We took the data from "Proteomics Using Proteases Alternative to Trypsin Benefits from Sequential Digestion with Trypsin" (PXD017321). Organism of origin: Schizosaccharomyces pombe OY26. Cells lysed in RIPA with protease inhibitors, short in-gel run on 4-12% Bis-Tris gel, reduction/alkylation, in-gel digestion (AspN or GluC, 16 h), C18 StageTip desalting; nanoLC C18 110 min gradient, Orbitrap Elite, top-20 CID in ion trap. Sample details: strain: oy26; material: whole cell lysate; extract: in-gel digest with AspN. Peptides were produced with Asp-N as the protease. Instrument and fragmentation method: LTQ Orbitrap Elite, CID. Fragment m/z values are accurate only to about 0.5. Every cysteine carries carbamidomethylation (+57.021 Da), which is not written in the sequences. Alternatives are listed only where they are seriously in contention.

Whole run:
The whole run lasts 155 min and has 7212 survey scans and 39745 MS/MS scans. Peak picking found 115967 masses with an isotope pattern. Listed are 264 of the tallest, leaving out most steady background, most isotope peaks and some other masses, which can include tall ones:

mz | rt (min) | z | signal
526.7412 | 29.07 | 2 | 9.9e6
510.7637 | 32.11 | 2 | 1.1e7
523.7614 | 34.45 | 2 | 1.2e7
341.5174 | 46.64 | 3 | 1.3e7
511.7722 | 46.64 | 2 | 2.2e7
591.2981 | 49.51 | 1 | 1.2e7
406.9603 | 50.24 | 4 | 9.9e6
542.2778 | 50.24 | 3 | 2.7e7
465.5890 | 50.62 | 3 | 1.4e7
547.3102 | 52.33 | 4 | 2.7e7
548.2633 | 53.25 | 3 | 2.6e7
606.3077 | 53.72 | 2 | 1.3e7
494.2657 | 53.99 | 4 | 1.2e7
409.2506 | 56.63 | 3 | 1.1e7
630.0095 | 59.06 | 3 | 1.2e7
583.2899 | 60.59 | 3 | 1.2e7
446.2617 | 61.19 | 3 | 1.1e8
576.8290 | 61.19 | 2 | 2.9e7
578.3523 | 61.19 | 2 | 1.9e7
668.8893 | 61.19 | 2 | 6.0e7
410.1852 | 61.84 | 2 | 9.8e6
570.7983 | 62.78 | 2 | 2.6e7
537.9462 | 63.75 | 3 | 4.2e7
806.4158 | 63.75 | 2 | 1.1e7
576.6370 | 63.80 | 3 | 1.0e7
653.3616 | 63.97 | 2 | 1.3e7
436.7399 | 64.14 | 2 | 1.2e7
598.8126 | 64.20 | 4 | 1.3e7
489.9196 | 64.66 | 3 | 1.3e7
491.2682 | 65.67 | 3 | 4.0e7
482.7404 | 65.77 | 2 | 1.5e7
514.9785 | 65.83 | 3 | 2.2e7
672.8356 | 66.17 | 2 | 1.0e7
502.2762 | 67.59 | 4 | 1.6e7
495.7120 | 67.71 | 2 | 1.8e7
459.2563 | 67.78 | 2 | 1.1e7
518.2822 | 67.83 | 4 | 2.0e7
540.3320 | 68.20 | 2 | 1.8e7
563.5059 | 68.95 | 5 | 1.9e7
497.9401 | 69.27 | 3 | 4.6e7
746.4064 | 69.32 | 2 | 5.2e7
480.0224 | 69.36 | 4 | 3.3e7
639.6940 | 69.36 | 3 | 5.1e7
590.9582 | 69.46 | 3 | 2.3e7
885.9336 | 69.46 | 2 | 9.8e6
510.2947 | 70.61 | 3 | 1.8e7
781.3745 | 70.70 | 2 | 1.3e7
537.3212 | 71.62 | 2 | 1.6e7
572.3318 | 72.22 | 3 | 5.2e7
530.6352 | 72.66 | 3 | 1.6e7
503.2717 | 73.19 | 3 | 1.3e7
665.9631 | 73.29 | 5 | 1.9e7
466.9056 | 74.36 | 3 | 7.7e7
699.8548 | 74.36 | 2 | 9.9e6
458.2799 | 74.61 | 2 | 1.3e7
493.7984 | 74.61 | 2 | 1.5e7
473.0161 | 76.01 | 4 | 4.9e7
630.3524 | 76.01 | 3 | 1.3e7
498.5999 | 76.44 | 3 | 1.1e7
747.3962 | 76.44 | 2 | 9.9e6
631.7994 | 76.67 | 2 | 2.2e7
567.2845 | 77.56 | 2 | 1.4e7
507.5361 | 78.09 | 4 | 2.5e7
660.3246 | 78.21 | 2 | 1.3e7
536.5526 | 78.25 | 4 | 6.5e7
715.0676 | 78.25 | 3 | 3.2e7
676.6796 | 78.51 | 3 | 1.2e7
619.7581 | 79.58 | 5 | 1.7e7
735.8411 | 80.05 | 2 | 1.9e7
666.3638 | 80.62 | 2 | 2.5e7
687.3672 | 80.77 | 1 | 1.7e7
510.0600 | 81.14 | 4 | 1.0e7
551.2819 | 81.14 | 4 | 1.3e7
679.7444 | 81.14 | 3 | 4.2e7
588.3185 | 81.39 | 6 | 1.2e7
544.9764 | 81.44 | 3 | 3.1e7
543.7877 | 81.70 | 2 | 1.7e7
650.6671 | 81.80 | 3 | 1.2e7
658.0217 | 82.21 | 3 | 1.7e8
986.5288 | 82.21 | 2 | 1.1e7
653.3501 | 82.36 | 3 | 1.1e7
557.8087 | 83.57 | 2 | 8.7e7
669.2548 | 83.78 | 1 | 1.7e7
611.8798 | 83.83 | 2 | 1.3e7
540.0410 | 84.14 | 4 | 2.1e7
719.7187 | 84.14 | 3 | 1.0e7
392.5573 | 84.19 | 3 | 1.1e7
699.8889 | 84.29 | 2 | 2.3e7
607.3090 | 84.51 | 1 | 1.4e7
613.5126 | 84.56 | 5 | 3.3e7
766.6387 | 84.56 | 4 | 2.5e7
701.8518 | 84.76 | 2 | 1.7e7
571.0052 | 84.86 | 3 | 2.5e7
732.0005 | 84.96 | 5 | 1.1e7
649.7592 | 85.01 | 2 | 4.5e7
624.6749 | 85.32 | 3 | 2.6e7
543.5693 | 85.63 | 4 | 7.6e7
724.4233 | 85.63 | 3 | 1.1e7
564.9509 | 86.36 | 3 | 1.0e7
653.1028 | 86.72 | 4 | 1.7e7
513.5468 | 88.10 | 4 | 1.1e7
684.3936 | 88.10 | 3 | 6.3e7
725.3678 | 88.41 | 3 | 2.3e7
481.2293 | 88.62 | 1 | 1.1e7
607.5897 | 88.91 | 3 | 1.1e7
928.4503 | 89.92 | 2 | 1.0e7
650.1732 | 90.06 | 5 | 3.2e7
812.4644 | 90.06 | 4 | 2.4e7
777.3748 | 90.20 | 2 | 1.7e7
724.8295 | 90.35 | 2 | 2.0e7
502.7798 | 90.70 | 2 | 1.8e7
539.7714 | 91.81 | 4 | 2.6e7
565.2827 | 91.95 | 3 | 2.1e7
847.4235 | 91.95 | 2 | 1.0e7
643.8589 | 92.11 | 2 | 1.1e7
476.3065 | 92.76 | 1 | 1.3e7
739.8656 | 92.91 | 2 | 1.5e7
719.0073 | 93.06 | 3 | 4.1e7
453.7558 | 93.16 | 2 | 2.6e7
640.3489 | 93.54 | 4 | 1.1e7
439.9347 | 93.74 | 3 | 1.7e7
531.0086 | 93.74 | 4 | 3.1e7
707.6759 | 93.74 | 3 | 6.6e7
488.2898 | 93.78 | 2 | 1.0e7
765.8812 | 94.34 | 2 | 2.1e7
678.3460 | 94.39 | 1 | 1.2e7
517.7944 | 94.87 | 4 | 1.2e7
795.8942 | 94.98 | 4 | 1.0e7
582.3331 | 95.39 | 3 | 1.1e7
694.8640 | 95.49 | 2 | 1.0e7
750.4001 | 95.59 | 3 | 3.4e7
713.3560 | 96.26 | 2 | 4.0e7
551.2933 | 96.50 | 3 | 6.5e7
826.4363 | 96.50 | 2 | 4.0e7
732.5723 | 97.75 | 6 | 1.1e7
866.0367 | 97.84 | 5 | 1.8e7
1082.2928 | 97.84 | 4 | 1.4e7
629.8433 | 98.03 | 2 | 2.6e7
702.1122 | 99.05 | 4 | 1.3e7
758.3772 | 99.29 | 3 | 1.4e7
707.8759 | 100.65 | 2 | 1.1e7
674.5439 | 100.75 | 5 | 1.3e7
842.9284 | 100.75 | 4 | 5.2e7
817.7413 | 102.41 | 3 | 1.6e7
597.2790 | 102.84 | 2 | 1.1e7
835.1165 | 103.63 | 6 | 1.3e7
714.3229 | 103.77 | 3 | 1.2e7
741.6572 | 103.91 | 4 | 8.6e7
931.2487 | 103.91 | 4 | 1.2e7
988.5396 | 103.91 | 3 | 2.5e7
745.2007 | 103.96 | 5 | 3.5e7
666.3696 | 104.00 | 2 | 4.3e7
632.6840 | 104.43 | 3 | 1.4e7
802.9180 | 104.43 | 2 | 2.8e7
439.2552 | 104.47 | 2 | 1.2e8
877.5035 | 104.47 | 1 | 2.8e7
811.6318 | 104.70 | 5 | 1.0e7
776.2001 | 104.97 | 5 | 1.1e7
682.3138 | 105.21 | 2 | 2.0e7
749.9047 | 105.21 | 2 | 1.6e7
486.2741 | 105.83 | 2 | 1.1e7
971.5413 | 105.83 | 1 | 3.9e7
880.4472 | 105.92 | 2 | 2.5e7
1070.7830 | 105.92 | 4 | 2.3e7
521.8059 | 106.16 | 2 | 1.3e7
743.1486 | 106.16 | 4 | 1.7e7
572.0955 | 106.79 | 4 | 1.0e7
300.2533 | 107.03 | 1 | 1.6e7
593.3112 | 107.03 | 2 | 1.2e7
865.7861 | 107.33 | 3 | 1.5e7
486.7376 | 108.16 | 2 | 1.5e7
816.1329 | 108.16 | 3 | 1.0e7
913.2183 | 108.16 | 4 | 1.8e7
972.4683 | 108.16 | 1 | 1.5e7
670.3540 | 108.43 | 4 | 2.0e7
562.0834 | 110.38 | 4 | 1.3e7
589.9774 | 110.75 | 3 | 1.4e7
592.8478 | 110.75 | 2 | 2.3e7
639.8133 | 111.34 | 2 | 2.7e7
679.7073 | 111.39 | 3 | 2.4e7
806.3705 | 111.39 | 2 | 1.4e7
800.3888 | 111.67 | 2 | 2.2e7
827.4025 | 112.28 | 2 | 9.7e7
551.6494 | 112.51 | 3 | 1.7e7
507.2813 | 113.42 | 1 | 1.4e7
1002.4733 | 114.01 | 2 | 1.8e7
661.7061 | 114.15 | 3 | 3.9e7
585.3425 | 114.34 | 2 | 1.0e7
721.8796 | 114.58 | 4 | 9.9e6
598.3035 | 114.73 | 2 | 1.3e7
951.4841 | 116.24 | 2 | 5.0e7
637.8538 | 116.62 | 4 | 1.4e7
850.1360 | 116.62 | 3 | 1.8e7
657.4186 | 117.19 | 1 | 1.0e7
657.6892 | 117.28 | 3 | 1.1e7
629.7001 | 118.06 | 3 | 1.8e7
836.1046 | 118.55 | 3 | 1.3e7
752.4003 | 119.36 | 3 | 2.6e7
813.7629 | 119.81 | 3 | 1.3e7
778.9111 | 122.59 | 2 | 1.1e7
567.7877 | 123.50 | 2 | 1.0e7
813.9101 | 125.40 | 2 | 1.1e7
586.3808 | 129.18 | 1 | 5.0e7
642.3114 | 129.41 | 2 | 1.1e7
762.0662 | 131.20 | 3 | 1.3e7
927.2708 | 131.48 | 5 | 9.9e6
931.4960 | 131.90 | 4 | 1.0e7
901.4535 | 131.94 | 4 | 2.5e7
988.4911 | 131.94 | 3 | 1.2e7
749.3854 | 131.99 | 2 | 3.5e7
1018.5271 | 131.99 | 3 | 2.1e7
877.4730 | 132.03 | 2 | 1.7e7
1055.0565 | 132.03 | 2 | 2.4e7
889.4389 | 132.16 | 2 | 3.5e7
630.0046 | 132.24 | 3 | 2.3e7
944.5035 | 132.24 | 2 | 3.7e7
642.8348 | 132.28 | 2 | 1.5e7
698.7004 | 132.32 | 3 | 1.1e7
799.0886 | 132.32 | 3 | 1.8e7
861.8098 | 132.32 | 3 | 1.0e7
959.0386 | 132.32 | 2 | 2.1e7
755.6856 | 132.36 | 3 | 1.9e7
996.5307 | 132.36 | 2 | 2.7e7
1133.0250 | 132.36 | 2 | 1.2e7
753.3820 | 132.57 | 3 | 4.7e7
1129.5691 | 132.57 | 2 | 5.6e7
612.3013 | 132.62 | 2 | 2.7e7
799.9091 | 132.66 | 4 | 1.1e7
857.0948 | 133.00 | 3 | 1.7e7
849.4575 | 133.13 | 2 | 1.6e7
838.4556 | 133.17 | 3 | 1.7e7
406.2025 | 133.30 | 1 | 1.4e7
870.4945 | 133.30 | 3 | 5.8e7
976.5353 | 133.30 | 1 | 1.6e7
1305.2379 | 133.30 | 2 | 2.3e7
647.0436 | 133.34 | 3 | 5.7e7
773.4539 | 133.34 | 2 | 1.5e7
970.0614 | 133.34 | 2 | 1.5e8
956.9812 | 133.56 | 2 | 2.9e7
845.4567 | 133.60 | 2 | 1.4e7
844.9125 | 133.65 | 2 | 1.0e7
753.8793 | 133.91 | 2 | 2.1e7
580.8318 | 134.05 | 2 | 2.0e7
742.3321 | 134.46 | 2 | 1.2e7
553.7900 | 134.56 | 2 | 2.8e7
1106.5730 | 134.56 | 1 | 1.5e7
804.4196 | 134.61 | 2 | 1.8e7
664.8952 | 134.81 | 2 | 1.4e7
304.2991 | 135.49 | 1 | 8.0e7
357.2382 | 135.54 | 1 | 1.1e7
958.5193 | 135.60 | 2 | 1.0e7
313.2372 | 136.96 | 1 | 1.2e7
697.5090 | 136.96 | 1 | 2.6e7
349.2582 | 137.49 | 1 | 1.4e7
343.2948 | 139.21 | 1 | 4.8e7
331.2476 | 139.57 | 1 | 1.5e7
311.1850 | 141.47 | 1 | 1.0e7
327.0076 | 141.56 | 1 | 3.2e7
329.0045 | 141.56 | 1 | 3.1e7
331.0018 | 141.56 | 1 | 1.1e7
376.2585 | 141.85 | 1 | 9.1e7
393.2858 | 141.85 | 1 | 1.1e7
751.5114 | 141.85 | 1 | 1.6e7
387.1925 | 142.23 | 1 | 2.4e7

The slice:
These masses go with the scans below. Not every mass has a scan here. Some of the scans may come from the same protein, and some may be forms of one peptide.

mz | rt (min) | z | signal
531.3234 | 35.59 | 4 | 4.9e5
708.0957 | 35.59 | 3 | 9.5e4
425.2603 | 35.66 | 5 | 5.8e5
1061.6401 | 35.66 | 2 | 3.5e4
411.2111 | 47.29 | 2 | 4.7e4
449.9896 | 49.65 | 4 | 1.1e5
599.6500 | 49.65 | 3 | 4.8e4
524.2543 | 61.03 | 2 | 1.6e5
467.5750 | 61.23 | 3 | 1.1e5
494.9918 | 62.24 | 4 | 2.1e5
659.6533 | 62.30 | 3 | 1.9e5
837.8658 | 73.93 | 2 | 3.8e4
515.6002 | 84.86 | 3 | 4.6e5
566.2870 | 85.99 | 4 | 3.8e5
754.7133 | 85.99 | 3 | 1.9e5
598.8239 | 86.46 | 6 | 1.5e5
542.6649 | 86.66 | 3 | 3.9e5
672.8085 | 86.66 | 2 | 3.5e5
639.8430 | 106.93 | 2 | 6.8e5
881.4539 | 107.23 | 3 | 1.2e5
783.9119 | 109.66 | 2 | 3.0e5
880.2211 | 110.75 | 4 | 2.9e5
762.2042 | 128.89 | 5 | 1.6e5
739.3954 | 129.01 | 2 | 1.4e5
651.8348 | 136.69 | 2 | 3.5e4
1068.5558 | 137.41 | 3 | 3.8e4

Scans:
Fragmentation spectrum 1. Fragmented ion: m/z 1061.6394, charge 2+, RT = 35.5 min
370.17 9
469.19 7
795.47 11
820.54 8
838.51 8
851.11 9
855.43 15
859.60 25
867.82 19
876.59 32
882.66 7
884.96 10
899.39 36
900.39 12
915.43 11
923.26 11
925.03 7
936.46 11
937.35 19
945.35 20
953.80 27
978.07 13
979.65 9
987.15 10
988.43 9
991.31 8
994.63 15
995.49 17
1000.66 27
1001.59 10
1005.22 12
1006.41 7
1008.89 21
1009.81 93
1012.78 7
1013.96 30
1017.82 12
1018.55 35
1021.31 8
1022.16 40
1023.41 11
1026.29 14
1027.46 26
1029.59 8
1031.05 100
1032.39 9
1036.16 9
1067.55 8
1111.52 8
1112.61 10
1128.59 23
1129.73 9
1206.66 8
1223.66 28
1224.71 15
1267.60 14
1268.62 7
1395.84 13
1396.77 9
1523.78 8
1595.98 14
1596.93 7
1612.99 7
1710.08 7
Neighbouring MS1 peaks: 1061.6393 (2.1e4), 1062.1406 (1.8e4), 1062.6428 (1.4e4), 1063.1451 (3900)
Candidate sequences:
1) AAINIVKKRTKPFKRHQS (0.60)
2) AAVNIIKKRTKPFKRHQS (0.35)
The fragments do not clearly separate these candidates.
Source protein: Large ribosomal subunit protein eL32B (rpl3201, O42935), if the peptide is right
Ion assignments, assuming the first:
* 370.17 = b(4)+
* 820.54 = b(8)-H2O+ or y(13)++
* 838.51 = b(8)+
* 876.59 = b(15)++
* 899.39 = y(7)+
* 900.39 = y(7)+ M+1
* 925.03 = y(15)-H2O++
* 994.63 = b(9)+
* 1026.29 = y(17)++
* 1027.46 = y(8)+
* 1111.52 = y(9)-NH3+
* 1128.59 = y(9)+
* 1129.73 = y(9)+ M+1
* 1206.66 = b(11)-NH3+
* 1223.66 = b(11)+
* 1224.71 = b(11)+ M+1
* 1267.60 = y(10)-NH3+
* 1268.62 = y(10)-NH3+ M+1
* 1395.84 = y(11)-NH3+
* 1396.77 = y(11)-NH3+ M+1
* 1595.98 = b(14)+
* 1596.93 = b(14)+ M+1

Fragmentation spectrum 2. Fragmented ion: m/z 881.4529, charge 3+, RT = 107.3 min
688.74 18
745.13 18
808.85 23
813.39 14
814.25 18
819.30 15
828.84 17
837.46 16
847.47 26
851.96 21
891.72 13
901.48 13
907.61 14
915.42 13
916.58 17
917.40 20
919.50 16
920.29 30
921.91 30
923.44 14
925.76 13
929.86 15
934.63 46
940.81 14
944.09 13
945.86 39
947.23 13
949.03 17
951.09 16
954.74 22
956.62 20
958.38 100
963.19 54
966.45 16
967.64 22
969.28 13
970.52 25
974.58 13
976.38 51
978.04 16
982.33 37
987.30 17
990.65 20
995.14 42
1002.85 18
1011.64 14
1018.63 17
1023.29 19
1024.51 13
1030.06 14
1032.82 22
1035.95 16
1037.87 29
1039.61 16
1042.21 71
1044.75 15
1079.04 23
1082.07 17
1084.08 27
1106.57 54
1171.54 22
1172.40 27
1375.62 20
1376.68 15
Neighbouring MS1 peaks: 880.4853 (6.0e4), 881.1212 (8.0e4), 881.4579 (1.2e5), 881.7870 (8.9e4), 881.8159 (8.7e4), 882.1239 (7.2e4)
Candidate sequences: unknown

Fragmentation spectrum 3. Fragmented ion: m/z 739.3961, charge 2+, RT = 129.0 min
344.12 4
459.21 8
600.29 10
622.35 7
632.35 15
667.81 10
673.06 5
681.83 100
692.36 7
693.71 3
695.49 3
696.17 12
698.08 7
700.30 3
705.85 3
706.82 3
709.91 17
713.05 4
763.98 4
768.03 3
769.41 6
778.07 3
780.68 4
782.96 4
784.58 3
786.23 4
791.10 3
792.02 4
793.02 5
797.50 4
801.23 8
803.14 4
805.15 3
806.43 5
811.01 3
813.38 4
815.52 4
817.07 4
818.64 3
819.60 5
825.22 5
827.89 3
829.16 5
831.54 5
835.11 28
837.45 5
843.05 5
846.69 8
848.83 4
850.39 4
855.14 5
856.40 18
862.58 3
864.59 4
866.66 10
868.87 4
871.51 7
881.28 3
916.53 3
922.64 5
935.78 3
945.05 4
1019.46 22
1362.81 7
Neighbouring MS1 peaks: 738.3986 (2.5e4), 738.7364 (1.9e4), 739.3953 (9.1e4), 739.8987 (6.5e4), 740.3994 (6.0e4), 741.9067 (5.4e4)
Candidate sequences:
1) DVLSRWVYPFVP (0.85)
Source protein: Translation initiation factor eIF2B subunit epsilon (tif225, P56287)
Ion assignments:
* 344.12 = y(3)-H2O+
* 459.21 = y(4)+
* 622.35 = y(5)+
* 632.35 = y(10)++ or b(10)++
* 681.83 = y(11)++ or b(11)++
* 856.40 = b(7)+
* 1019.46 = b(8)+

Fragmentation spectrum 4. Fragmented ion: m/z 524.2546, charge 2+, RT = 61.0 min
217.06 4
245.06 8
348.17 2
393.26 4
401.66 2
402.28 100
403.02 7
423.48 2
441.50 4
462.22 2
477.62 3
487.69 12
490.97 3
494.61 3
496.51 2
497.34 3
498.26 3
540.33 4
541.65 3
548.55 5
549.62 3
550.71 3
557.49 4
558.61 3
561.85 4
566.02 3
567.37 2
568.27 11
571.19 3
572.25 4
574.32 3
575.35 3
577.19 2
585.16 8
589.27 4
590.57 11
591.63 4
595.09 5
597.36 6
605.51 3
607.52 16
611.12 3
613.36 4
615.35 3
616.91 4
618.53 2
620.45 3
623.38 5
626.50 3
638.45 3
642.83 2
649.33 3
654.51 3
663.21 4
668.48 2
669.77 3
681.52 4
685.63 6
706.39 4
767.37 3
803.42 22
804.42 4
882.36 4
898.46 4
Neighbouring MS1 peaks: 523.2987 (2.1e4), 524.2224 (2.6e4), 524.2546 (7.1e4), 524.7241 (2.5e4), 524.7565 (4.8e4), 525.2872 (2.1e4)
Candidate sequences:
1) DEPVVKTEM (0.99)
Source protein: Putative endoplasmic reticulum metallopeptidase 1 (erm1, O94702)
Ion assignments:
* 217.06 = a(2)+
* 245.06 = b(2)+
* 402.28 = y(7)++
* 540.33 = b(5)+
* 589.27 = y(5)-H2O+
* 607.52 = y(5)+
* 706.39 = y(6)+
* 803.42 = y(7)+
* 804.42 = y(7)+ M+1
* 898.46 = b(8)+

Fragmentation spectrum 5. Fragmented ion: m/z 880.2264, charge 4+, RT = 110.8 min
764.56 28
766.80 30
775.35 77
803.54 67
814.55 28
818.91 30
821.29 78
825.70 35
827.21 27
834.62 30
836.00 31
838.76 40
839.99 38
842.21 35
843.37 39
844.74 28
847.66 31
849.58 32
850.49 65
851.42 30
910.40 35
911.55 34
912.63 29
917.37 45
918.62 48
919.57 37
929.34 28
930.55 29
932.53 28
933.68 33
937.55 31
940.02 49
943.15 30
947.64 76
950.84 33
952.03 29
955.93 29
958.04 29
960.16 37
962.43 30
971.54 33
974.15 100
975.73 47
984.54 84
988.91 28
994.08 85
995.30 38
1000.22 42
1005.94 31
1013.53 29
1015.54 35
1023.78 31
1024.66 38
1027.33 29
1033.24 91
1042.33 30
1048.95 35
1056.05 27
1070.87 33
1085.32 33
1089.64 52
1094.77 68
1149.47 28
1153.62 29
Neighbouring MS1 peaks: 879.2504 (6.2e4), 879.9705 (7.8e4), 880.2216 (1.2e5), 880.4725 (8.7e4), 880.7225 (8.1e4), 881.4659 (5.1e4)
Candidate sequences: no reliable match

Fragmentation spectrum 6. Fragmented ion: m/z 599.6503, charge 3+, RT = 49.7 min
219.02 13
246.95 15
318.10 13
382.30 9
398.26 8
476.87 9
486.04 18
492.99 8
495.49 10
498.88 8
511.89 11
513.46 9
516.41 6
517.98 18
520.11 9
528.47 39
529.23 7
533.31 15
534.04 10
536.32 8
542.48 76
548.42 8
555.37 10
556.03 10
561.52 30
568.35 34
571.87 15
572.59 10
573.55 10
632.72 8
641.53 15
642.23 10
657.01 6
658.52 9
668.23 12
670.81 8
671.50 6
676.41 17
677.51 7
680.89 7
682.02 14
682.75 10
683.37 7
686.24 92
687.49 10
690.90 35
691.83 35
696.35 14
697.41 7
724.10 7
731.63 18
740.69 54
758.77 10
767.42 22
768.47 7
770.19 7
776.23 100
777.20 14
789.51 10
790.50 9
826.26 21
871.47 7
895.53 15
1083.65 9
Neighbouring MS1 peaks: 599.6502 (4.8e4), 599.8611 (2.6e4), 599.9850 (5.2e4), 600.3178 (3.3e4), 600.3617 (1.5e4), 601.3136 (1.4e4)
Candidate sequences:
1) DMAVVKNSYLYHTKK (0.99)
Source protein: Putative endoplasmic reticulum metallopeptidase 1 (erm1, O94702)
Ion assignments:
* 219.02 = a(2)+
* 246.95 = b(2)+
* 318.10 = b(3)+
* 476.87 = y(7)++
* 513.46 = y(4)+
* 516.41 = b(5)+
* 561.52 = b(10)++ or y(14)+++
* 568.35 = y(9)-H2O++
* 641.53 = y(10)++
* 676.41 = y(5)+
* 677.51 = y(5)+ M+1
* 690.90 = y(11)++
* 740.69 = y(12)++
* 776.23 = y(13)++
* 789.51 = y(6)+
* 826.26 = b(14)++

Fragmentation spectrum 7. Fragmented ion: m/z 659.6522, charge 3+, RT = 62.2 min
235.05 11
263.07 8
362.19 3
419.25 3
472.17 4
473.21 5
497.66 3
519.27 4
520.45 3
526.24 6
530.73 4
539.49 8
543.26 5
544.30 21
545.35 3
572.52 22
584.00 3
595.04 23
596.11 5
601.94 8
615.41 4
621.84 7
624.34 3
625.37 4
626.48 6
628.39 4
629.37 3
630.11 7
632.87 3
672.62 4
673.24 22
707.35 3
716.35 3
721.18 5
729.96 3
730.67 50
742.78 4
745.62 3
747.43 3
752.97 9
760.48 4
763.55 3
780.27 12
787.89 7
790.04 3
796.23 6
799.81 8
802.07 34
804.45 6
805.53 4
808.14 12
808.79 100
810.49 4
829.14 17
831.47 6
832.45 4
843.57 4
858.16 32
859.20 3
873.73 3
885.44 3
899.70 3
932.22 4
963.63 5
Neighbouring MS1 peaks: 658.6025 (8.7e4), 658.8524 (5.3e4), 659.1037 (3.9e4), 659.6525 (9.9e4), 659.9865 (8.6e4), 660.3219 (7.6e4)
Candidate sequences:
1) DFVGVDGVGHYPSKASEGR (0.99)
Source protein: Putative endoplasmic reticulum metallopeptidase 1 (erm1, O94702)
Ion assignments:
* 235.05 = a(2)+
* 263.07 = b(2)+
* 362.19 = b(3)+
* 419.25 = b(4)+
* 519.27 = y(5)+
* 539.49 = y(16)+++
* 572.52 = y(17)+++
* 595.04 = y(11)++
* 673.24 = y(13)++ or b(7)-NH3+
* 716.35 = y(7)-H2O+
* 730.67 = y(14)++
* 780.27 = y(15)++
* 808.79 = b(16)++ or y(16)++
* 831.47 = y(8)+
* 832.45 = y(8)+ M+1
* 858.16 = y(17)++

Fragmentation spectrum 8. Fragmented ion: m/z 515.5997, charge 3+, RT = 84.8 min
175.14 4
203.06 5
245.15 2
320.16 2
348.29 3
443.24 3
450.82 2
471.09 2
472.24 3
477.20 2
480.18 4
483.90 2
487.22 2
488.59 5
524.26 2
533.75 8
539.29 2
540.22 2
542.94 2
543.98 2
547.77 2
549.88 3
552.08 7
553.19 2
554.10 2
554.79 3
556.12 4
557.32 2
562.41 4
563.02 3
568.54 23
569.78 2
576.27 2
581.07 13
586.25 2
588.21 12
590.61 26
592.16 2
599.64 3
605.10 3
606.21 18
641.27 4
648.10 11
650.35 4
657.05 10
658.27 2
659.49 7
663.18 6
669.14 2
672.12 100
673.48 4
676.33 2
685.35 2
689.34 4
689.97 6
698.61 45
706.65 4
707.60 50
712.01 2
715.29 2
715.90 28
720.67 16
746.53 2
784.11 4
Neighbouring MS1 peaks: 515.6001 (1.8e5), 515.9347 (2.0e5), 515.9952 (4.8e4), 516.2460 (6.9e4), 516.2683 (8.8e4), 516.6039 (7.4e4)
Candidate sequences:
1) DSYNYRFRPLTL (0.99)
Source protein: Translation initiation factor eIF2B subunit epsilon (tif225, P56287)
Ion assignments:
* 175.14 = a(2)+
* 203.06 = b(2)+
* 443.24 = y(4)+
* 480.18 = b(4)+
* 533.75 = y(8)++
* 590.61 = y(9)++
* 648.10 = b(10)-H2O++
* 657.05 = b(10)++
* 672.12 = y(10)++
* 698.61 = b(11)-H2O++
* 707.60 = b(11)++
* 746.53 = y(6)+

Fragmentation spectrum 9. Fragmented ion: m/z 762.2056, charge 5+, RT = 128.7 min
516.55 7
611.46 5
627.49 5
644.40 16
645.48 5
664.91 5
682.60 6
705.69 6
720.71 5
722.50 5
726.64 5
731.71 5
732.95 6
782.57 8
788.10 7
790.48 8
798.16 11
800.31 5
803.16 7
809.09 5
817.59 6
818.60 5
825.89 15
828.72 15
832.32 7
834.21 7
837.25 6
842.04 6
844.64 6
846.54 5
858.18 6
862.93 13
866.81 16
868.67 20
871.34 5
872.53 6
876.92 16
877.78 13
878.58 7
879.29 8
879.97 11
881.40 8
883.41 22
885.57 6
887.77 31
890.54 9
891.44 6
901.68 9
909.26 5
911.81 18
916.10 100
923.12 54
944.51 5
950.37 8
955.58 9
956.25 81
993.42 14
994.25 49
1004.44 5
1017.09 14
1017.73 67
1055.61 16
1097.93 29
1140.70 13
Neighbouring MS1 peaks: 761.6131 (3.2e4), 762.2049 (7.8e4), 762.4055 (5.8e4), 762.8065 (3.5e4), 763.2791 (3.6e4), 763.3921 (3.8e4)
Candidate sequences:
1) DDIGYRILGTIEQERAREYIMNEVLALQKQLQ with an M+1 precursor (0.85)
Source protein: Putative endoplasmic reticulum metallopeptidase 1 (erm1, O94702)
Ion assignments:
* 644.40 = y(5)+
* 645.48 = y(5)+ M+1
* 798.16 = b(20)+++
* 828.72 = y(7)+
* 879.97 = b(22)+++
* 916.10 = b(16)++
* 923.12 = b(23)+++
* 956.25 = b(24)+++
* 994.25 = b(17)++
* 1097.93 = b(28)+++

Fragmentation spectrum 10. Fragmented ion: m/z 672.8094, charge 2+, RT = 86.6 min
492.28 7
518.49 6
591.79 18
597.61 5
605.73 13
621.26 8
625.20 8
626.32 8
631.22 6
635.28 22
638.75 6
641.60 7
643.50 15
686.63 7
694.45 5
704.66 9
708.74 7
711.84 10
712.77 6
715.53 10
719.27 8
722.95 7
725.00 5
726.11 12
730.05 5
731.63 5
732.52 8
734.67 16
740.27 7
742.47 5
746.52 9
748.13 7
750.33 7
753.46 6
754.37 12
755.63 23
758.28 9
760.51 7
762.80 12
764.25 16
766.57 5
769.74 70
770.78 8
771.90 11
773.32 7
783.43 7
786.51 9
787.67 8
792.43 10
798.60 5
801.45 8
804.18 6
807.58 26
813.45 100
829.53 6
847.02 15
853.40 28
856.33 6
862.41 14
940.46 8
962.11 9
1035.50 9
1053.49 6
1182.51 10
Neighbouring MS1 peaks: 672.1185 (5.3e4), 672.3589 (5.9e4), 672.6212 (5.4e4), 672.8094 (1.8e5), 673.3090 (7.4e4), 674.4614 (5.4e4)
Candidate sequences:
1) DIHQMEVSLESG (0.90)
Source protein: Putative endoplasmic reticulum metallopeptidase 1 (erm1, O94702)
Ion assignments:
* 492.28 = y(5)+
* 625.20 = b(5)+
* 754.37 = b(6)+
* 853.40 = b(7)+
* 940.46 = b(8)+
* 1035.50 = b(9)-H2O+
* 1053.49 = b(9)+
* 1182.51 = b(10)+

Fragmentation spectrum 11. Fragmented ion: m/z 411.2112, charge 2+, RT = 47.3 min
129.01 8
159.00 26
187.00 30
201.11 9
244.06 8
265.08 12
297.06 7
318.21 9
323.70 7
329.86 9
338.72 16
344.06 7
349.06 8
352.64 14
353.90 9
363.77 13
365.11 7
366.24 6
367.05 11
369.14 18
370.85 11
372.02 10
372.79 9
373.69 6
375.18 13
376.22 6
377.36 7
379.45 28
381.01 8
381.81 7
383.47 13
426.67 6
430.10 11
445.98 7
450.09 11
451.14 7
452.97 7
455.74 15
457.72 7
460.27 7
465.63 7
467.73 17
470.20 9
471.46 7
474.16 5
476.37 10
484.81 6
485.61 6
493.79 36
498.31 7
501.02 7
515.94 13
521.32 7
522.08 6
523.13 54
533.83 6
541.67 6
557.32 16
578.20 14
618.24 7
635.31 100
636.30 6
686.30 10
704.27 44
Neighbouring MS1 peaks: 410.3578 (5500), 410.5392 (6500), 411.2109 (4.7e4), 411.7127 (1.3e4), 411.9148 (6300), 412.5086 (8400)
Candidate sequences:
1) DAGGKQFV (0.99)
Source protein: Translation initiation factor eIF2B subunit epsilon (tif225, P56287)
Ion assignments:
* 159.00 = a(2)+
* 187.00 = b(2)+
* 244.06 = b(3)+
* 265.08 = y(2)+
* 318.21 = y(6)++
* 353.90 = y(7)++
* 375.18 = y(3)-H2O+
* 521.32 = y(4)+
* 557.32 = b(6)+
* 578.20 = y(5)+
* 618.24 = y(6)-NH3+
* 635.31 = y(6)+
* 636.30 = y(6)+ M+1
* 686.30 = b(7)-H2O+
* 704.27 = b(7)+

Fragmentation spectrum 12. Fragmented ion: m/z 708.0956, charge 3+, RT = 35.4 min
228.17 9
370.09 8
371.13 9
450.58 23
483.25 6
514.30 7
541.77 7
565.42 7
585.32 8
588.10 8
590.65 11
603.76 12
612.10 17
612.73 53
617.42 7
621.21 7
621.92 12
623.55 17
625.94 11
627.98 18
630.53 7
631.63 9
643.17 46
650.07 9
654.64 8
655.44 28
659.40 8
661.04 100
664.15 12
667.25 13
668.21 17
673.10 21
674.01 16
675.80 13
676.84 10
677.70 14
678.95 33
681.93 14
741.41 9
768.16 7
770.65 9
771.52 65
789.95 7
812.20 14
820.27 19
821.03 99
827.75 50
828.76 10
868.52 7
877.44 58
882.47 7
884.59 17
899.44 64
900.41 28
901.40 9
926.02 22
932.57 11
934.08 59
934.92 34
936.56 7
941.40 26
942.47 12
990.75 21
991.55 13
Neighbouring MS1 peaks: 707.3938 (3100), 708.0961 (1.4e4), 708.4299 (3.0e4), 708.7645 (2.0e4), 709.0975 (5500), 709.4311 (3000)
Candidate sequences:
1) AAINIVKKRTKPFKRHQS (0.99)
Source protein: Large ribosomal subunit protein eL32B (rpl3201, O42935)
Ion assignments:
* 228.17 = a(3)+
* 370.09 = b(4)+
* 371.13 = y(3)+
* 483.25 = b(5)+
* 585.32 = y(14)+++
* 612.73 = b(11)++
* 630.53 = b(16)+++
* 643.17 = y(10)++
* 655.44 = y(5)+
* 661.04 = b(12)++ or y(16)+++
* 877.44 = y(14)++
* 882.47 = y(7)-NH3+
* 899.44 = y(7)+
* 900.41 = y(7)+ M+1
* 934.08 = y(15)++
* 990.75 = y(16)++

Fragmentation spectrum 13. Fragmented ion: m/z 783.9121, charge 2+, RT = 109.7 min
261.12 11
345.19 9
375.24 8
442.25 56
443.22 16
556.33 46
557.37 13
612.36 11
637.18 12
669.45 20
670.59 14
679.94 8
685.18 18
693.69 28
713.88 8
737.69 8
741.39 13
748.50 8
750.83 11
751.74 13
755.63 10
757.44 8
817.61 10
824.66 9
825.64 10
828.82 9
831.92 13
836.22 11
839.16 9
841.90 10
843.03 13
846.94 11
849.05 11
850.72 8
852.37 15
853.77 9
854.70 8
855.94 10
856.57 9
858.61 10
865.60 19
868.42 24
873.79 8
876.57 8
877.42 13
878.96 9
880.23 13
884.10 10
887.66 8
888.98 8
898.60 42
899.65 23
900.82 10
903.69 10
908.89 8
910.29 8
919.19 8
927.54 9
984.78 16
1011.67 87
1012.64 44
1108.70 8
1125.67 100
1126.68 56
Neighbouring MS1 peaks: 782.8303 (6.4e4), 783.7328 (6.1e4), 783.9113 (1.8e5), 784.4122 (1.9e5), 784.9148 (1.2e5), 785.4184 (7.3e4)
Candidate sequences:
1) DLISRAEILNPYY (0.90)
Source protein: Translation initiation factor eIF2B subunit beta (tif222, Q9UT76)
Ion assignments:
* 345.19 = y(2)+
* 442.25 = y(3)+
* 443.22 = y(3)+ M+1
* 556.33 = y(4)+
* 669.45 = y(5)+
* 898.60 = b(8)+
* 899.65 = b(8)+ M+1
* 1011.67 = b(9)+
* 1012.64 = b(9)+ M+1
* 1108.70 = b(10)-NH3+
* 1125.67 = b(10)+
* 1126.68 = b(10)+ M+1

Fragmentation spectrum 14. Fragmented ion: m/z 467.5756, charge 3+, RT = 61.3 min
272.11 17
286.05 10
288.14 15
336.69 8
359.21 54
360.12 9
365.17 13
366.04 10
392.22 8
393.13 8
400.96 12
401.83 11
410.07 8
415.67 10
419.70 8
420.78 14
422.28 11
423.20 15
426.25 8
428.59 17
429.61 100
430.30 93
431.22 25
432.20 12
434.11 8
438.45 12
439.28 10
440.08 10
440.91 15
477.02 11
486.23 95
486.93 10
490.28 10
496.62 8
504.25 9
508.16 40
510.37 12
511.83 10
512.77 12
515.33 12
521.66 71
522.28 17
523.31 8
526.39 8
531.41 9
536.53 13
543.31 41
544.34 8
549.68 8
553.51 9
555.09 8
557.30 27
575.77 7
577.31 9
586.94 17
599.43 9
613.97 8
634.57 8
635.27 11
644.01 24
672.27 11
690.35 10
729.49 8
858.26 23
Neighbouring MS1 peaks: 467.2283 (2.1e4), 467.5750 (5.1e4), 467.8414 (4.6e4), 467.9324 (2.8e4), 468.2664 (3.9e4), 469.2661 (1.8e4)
Candidate sequences:
1) DPRSSEGELAALR (0.99)
Source protein: Translation initiation factor eIF2B subunit epsilon (tif225, P56287)
Ion assignments:
* 272.11 = b(5)++ or y(5)++
* 288.14 = y(2)+
* 336.69 = y(6)++ or b(6)++
* 359.21 = y(3)+
* 360.12 = y(3)+ M+1
* 365.17 = b(7)++ or y(7)++
* 429.61 = b(8)++ or y(8)++
* 430.30 = y(4)+
* 431.22 = y(4)+ M+1
* 486.23 = b(9)++
* 521.66 = b(10)++
* 543.31 = y(5)+
* 544.34 = y(5)+ M+1
* 557.30 = b(11)++
* 613.97 = b(12)++
* 672.27 = b(6)+ or y(6)+
* 858.26 = b(8)+ or y(8)+

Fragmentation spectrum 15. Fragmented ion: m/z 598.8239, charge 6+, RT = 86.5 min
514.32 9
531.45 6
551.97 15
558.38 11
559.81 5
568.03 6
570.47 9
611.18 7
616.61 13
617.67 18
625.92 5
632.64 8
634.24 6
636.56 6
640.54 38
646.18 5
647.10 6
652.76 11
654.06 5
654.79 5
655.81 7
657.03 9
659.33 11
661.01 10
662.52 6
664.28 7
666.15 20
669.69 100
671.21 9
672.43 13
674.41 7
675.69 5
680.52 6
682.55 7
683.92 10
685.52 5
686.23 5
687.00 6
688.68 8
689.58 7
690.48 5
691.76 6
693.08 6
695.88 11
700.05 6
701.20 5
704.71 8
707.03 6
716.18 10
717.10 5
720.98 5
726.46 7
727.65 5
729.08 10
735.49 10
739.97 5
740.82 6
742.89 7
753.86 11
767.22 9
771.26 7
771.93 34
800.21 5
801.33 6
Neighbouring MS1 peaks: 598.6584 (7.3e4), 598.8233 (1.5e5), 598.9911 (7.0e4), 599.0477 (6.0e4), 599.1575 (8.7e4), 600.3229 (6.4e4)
Candidate sequences: no reliable match

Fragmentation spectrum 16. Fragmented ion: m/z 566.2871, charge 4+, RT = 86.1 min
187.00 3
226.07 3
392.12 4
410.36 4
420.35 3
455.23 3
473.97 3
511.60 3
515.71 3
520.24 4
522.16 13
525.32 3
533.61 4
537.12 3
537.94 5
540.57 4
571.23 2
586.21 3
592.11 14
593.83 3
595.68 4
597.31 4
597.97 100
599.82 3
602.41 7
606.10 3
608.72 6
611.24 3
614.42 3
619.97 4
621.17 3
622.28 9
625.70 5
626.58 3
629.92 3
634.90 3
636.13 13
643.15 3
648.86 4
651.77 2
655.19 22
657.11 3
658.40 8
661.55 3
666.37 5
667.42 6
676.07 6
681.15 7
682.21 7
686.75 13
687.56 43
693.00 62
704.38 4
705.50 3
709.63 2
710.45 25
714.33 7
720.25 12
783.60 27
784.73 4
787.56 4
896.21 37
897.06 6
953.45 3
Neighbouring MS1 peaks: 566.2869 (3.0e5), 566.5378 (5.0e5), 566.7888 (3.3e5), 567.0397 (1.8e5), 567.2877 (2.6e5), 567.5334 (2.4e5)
Candidate sequences:
1) DANGNPQFSEANALKHVIHLS (0.99)
Source protein: Putative endoplasmic reticulum metallopeptidase 1 (erm1, O94702)
Ion assignments:
* 187.00 = b(2)+
* 522.16 = b(10)-H2O++ or b(10)-NH3++
* 597.97 = y(16)+++
* 666.37 = y(12)++
* 686.75 = y(19)-H2O+++
* 693.00 = y(19)+++
* 783.60 = y(14)++
* 896.21 = y(16)++

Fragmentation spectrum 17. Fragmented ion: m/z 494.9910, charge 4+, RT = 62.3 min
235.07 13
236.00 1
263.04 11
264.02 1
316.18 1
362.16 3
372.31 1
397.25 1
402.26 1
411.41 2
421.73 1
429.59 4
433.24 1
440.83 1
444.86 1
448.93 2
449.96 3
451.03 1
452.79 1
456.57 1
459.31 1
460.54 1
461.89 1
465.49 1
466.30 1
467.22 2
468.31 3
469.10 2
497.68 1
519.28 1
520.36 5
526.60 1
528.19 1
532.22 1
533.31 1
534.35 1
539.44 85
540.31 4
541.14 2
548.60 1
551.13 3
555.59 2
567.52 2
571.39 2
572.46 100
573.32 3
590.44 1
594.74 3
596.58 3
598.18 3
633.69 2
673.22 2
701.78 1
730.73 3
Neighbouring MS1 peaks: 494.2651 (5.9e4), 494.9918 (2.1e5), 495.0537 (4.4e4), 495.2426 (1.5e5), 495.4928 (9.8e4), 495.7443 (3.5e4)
Same neutral mass as scan 7, in a different charge state and at about the same time. The peaks in common include that scan's b(2)+, b(3)+, y(11)++, y(16)+++ and y(17)+++.
Candidate sequences:
1) DFVGVDGVGHYPSKASEGR (0.99)
Source protein: Putative endoplasmic reticulum metallopeptidase 1 (erm1, O94702)
Ion assignments:
* 235.07 = a(2)+
* 263.04 = b(2)+
* 362.16 = b(3)+
* 520.36 = y(15)+++
* 539.44 = y(16)+++
* 572.46 = y(17)+++
* 594.74 = y(11)++

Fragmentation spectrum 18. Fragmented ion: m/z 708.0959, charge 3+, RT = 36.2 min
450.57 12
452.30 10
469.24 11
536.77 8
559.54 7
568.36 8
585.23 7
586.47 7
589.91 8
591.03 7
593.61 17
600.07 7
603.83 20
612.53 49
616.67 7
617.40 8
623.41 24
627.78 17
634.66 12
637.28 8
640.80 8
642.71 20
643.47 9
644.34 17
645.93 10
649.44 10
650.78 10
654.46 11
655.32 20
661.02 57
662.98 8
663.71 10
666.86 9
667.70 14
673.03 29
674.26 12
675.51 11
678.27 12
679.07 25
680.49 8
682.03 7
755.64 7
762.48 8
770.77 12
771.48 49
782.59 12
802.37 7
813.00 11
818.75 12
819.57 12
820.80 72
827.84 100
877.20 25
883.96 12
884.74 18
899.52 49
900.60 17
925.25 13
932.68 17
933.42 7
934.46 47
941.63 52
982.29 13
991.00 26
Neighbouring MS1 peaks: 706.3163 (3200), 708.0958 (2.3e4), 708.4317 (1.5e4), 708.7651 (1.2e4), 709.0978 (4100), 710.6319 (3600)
Candidate sequences:
1) AAVNIIKKRTKPFKRHQS (0.70)
2) AAINIVKKRTKPFKRHQS (0.20)
The fragments do not clearly separate these candidates.
Ion assignments, assuming the first:
* 452.30 = b(5)-NH3+
* 469.24 = b(5)+
* 612.53 = b(11)++
* 637.28 = y(5)-H2O+
* 655.32 = y(5)+
* 661.02 = b(12)++ or y(16)+++
* 802.37 = y(6)+
* 827.84 = y(13)++
* 883.96 = y(14)++
* 899.52 = y(7)+
* 900.60 = y(7)+ M+1

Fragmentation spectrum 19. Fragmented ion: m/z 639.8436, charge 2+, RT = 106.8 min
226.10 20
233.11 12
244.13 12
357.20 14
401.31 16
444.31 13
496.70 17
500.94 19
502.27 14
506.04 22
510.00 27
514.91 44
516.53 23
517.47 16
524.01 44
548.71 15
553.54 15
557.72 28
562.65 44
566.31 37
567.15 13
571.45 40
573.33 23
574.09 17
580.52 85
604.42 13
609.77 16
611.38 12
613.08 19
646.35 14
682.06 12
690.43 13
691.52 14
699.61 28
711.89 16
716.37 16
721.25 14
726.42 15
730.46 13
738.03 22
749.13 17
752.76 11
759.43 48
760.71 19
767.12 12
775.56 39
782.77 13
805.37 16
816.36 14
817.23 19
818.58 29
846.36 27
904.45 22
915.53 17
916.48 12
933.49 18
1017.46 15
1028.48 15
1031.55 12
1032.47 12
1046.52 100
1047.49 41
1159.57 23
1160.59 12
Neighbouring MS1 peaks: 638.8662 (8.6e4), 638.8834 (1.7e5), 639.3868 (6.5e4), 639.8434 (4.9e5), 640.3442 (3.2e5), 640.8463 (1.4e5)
Candidate sequences:
1) DKLSSDLSSLLT (0.99)
Source protein: Putative endoplasmic reticulum metallopeptidase 1 (erm1, O94702)
Ion assignments:
* 226.10 = b(2)-H2O+
* 233.11 = y(2)+
* 244.13 = b(2)+
* 357.20 = b(3)+
* 444.31 = b(4)+
* 502.27 = y(5)-H2O+
* 524.01 = b(10)++
* 580.52 = b(11)++
* 646.35 = b(6)+
* 759.43 = b(7)+
* 846.36 = b(8)+
* 904.45 = y(9)-H2O+
* 933.49 = b(9)+
* 1028.48 = b(10)-H2O+
* 1046.52 = b(10)+
* 1047.49 = b(10)+ M+1
* 1159.57 = b(11)+
* 1160.59 = b(11)+ M+1

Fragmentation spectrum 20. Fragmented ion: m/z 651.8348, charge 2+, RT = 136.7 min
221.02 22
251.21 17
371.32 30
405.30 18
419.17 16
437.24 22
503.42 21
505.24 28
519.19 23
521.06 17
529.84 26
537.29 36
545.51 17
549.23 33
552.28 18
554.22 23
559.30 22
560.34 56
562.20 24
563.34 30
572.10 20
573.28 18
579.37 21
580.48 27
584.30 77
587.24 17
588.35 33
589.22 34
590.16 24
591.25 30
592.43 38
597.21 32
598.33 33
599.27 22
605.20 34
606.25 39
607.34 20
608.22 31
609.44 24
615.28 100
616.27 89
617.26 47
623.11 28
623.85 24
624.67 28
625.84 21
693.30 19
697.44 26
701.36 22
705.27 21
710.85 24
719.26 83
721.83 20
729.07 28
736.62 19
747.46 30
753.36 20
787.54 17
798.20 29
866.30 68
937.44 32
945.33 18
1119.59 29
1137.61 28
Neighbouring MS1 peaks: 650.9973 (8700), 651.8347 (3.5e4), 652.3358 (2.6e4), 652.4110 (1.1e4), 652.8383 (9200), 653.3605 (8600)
Candidate sequences:
1) DEIFTLFASIF (0.99)
Source protein: Putative cargo-transport protein ypp1 (ypp1, O94441)
Ion assignments:
* 419.17 = y(4)-H2O+
* 437.24 = y(4)+
* 505.24 = b(4)+
* 584.30 = y(5)+
* 606.25 = b(5)+
* 607.34 = b(5)+ M+1
* 697.44 = y(6)+
* 701.36 = b(6)-H2O+
* 719.26 = b(6)+
* 866.30 = b(7)+
* 937.44 = b(8)+
* 1119.59 = b(10)-H2O+
* 1137.61 = b(10)+

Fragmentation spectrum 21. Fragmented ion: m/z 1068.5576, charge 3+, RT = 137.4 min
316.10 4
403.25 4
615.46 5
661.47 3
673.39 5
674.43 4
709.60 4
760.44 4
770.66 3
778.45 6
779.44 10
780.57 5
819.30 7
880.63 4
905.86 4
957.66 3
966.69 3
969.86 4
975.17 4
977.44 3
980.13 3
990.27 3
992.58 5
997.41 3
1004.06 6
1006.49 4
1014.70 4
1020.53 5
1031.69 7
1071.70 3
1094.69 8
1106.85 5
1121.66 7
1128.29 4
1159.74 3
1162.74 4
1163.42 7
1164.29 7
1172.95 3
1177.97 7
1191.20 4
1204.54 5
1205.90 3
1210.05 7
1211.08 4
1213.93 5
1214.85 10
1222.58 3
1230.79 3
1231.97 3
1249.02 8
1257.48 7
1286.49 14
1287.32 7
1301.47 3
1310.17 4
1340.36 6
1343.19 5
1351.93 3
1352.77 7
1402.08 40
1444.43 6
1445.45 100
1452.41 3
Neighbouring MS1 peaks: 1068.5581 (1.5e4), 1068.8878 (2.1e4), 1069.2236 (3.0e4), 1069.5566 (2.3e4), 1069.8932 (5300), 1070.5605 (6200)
Candidate sequences:
1) DLAPYISPGTPQNFGENILAILTYLVSPEA (0.60)
Source protein: Putative endoplasmic reticulum metallopeptidase 1 (erm1, O94702), if the peptide is right
Ion assignments:
* 316.10 = y(3)+
* 403.25 = y(4)+
* 615.46 = y(6)+
* 673.39 = b(6)+
* 778.45 = y(7)+
* 779.44 = b(15)++
* 992.58 = y(9)+
* 1014.70 = b(19)++
* 1286.49 = b(24)-H2O++
* 1351.93 = b(25)++

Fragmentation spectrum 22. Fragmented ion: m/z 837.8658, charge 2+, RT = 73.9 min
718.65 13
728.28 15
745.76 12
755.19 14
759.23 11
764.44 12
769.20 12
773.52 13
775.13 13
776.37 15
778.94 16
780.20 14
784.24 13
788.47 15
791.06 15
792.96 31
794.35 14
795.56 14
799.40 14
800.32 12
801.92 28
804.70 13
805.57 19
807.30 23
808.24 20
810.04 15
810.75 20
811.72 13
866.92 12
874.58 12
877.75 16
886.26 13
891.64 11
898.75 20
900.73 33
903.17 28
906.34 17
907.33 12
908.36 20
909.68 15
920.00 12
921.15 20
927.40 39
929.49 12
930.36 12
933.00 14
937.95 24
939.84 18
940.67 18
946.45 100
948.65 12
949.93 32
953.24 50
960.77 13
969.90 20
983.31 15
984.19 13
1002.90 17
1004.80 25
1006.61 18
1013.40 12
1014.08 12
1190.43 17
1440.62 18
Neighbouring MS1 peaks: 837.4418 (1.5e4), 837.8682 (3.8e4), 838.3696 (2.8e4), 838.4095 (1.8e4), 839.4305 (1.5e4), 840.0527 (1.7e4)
Candidate sequences:
1) DDGFSFDDSISRLNS (0.75)
Ion assignments:
* 776.37 = y(7)+
* 784.24 = b(7)+
* 891.64 = y(8)+
* 1006.61 = y(9)+

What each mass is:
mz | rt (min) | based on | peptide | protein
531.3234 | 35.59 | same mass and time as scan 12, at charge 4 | AAINIVKKRTKPFKRHQS | rpl3201
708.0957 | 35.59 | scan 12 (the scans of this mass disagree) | AAINIVKKRTKPFKRHQS | rpl3201
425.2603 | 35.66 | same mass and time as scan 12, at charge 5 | AAINIVKKRTKPFKRHQS | rpl3201
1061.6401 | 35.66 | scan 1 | AAINIVKKRTKPFKRHQS (uncertain) | rpl3201, if the peptide is right
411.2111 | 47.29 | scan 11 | DAGGKQFV | tif225
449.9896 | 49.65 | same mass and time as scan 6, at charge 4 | DMAVVKNSYLYHTKK | erm1
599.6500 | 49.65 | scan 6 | DMAVVKNSYLYHTKK | erm1
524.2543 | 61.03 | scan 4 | DEPVVKTEM | erm1
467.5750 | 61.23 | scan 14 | DPRSSEGELAALR | tif225
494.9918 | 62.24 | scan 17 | DFVGVDGVGHYPSKASEGR | erm1
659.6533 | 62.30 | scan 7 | DFVGVDGVGHYPSKASEGR | erm1
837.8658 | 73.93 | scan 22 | DDGFSFDDSISRLNS (uncertain) | -
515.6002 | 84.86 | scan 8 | DSYNYRFRPLTL | tif225
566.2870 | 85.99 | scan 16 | DANGNPQFSEANALKHVIHLS | erm1
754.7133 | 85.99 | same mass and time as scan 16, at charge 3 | DANGNPQFSEANALKHVIHLS | erm1
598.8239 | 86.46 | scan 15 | unassigned | -
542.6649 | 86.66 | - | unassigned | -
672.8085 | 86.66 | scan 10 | DIHQMEVSLESG | erm1
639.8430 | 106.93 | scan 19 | DKLSSDLSSLLT | erm1
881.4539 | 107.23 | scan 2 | unassigned | -
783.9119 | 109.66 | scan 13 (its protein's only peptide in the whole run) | DLISRAEILNPYY | tif222 (rests on one peptide)
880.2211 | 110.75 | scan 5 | unassigned | -
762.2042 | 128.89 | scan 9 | DDIGYRILGTIEQERAREYIMNEVLALQKQLQ with an M+1 precursor | erm1
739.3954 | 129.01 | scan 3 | DVLSRWVYPFVP | tif225
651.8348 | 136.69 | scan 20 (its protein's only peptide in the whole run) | DEIFTLFASIF | ypp1 (rests on one peptide)
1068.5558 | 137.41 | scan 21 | DLAPYISPGTPQNFGENILAILTYLVSPEA (uncertain) | erm1, if the peptide is right

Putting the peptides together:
- Scans 3, 8, 11 and 14: 4 peptides of Translation initiation factor eIF2B subunit epsilon (tif225, P56287). These scans cover residues 25-36, 286-297 and 641-661 of its 678 residues.
- Scans 4, 6, 7, 9, 10, 16, 17 and 19: 7 peptides of Putative endoplasmic reticulum metallopeptidase 1 (erm1, O94702). These scans cover residues 48-100, 106-117, 296-310, 637-657 and 769-787 of its 822 residues. Scan 21 may belong here too.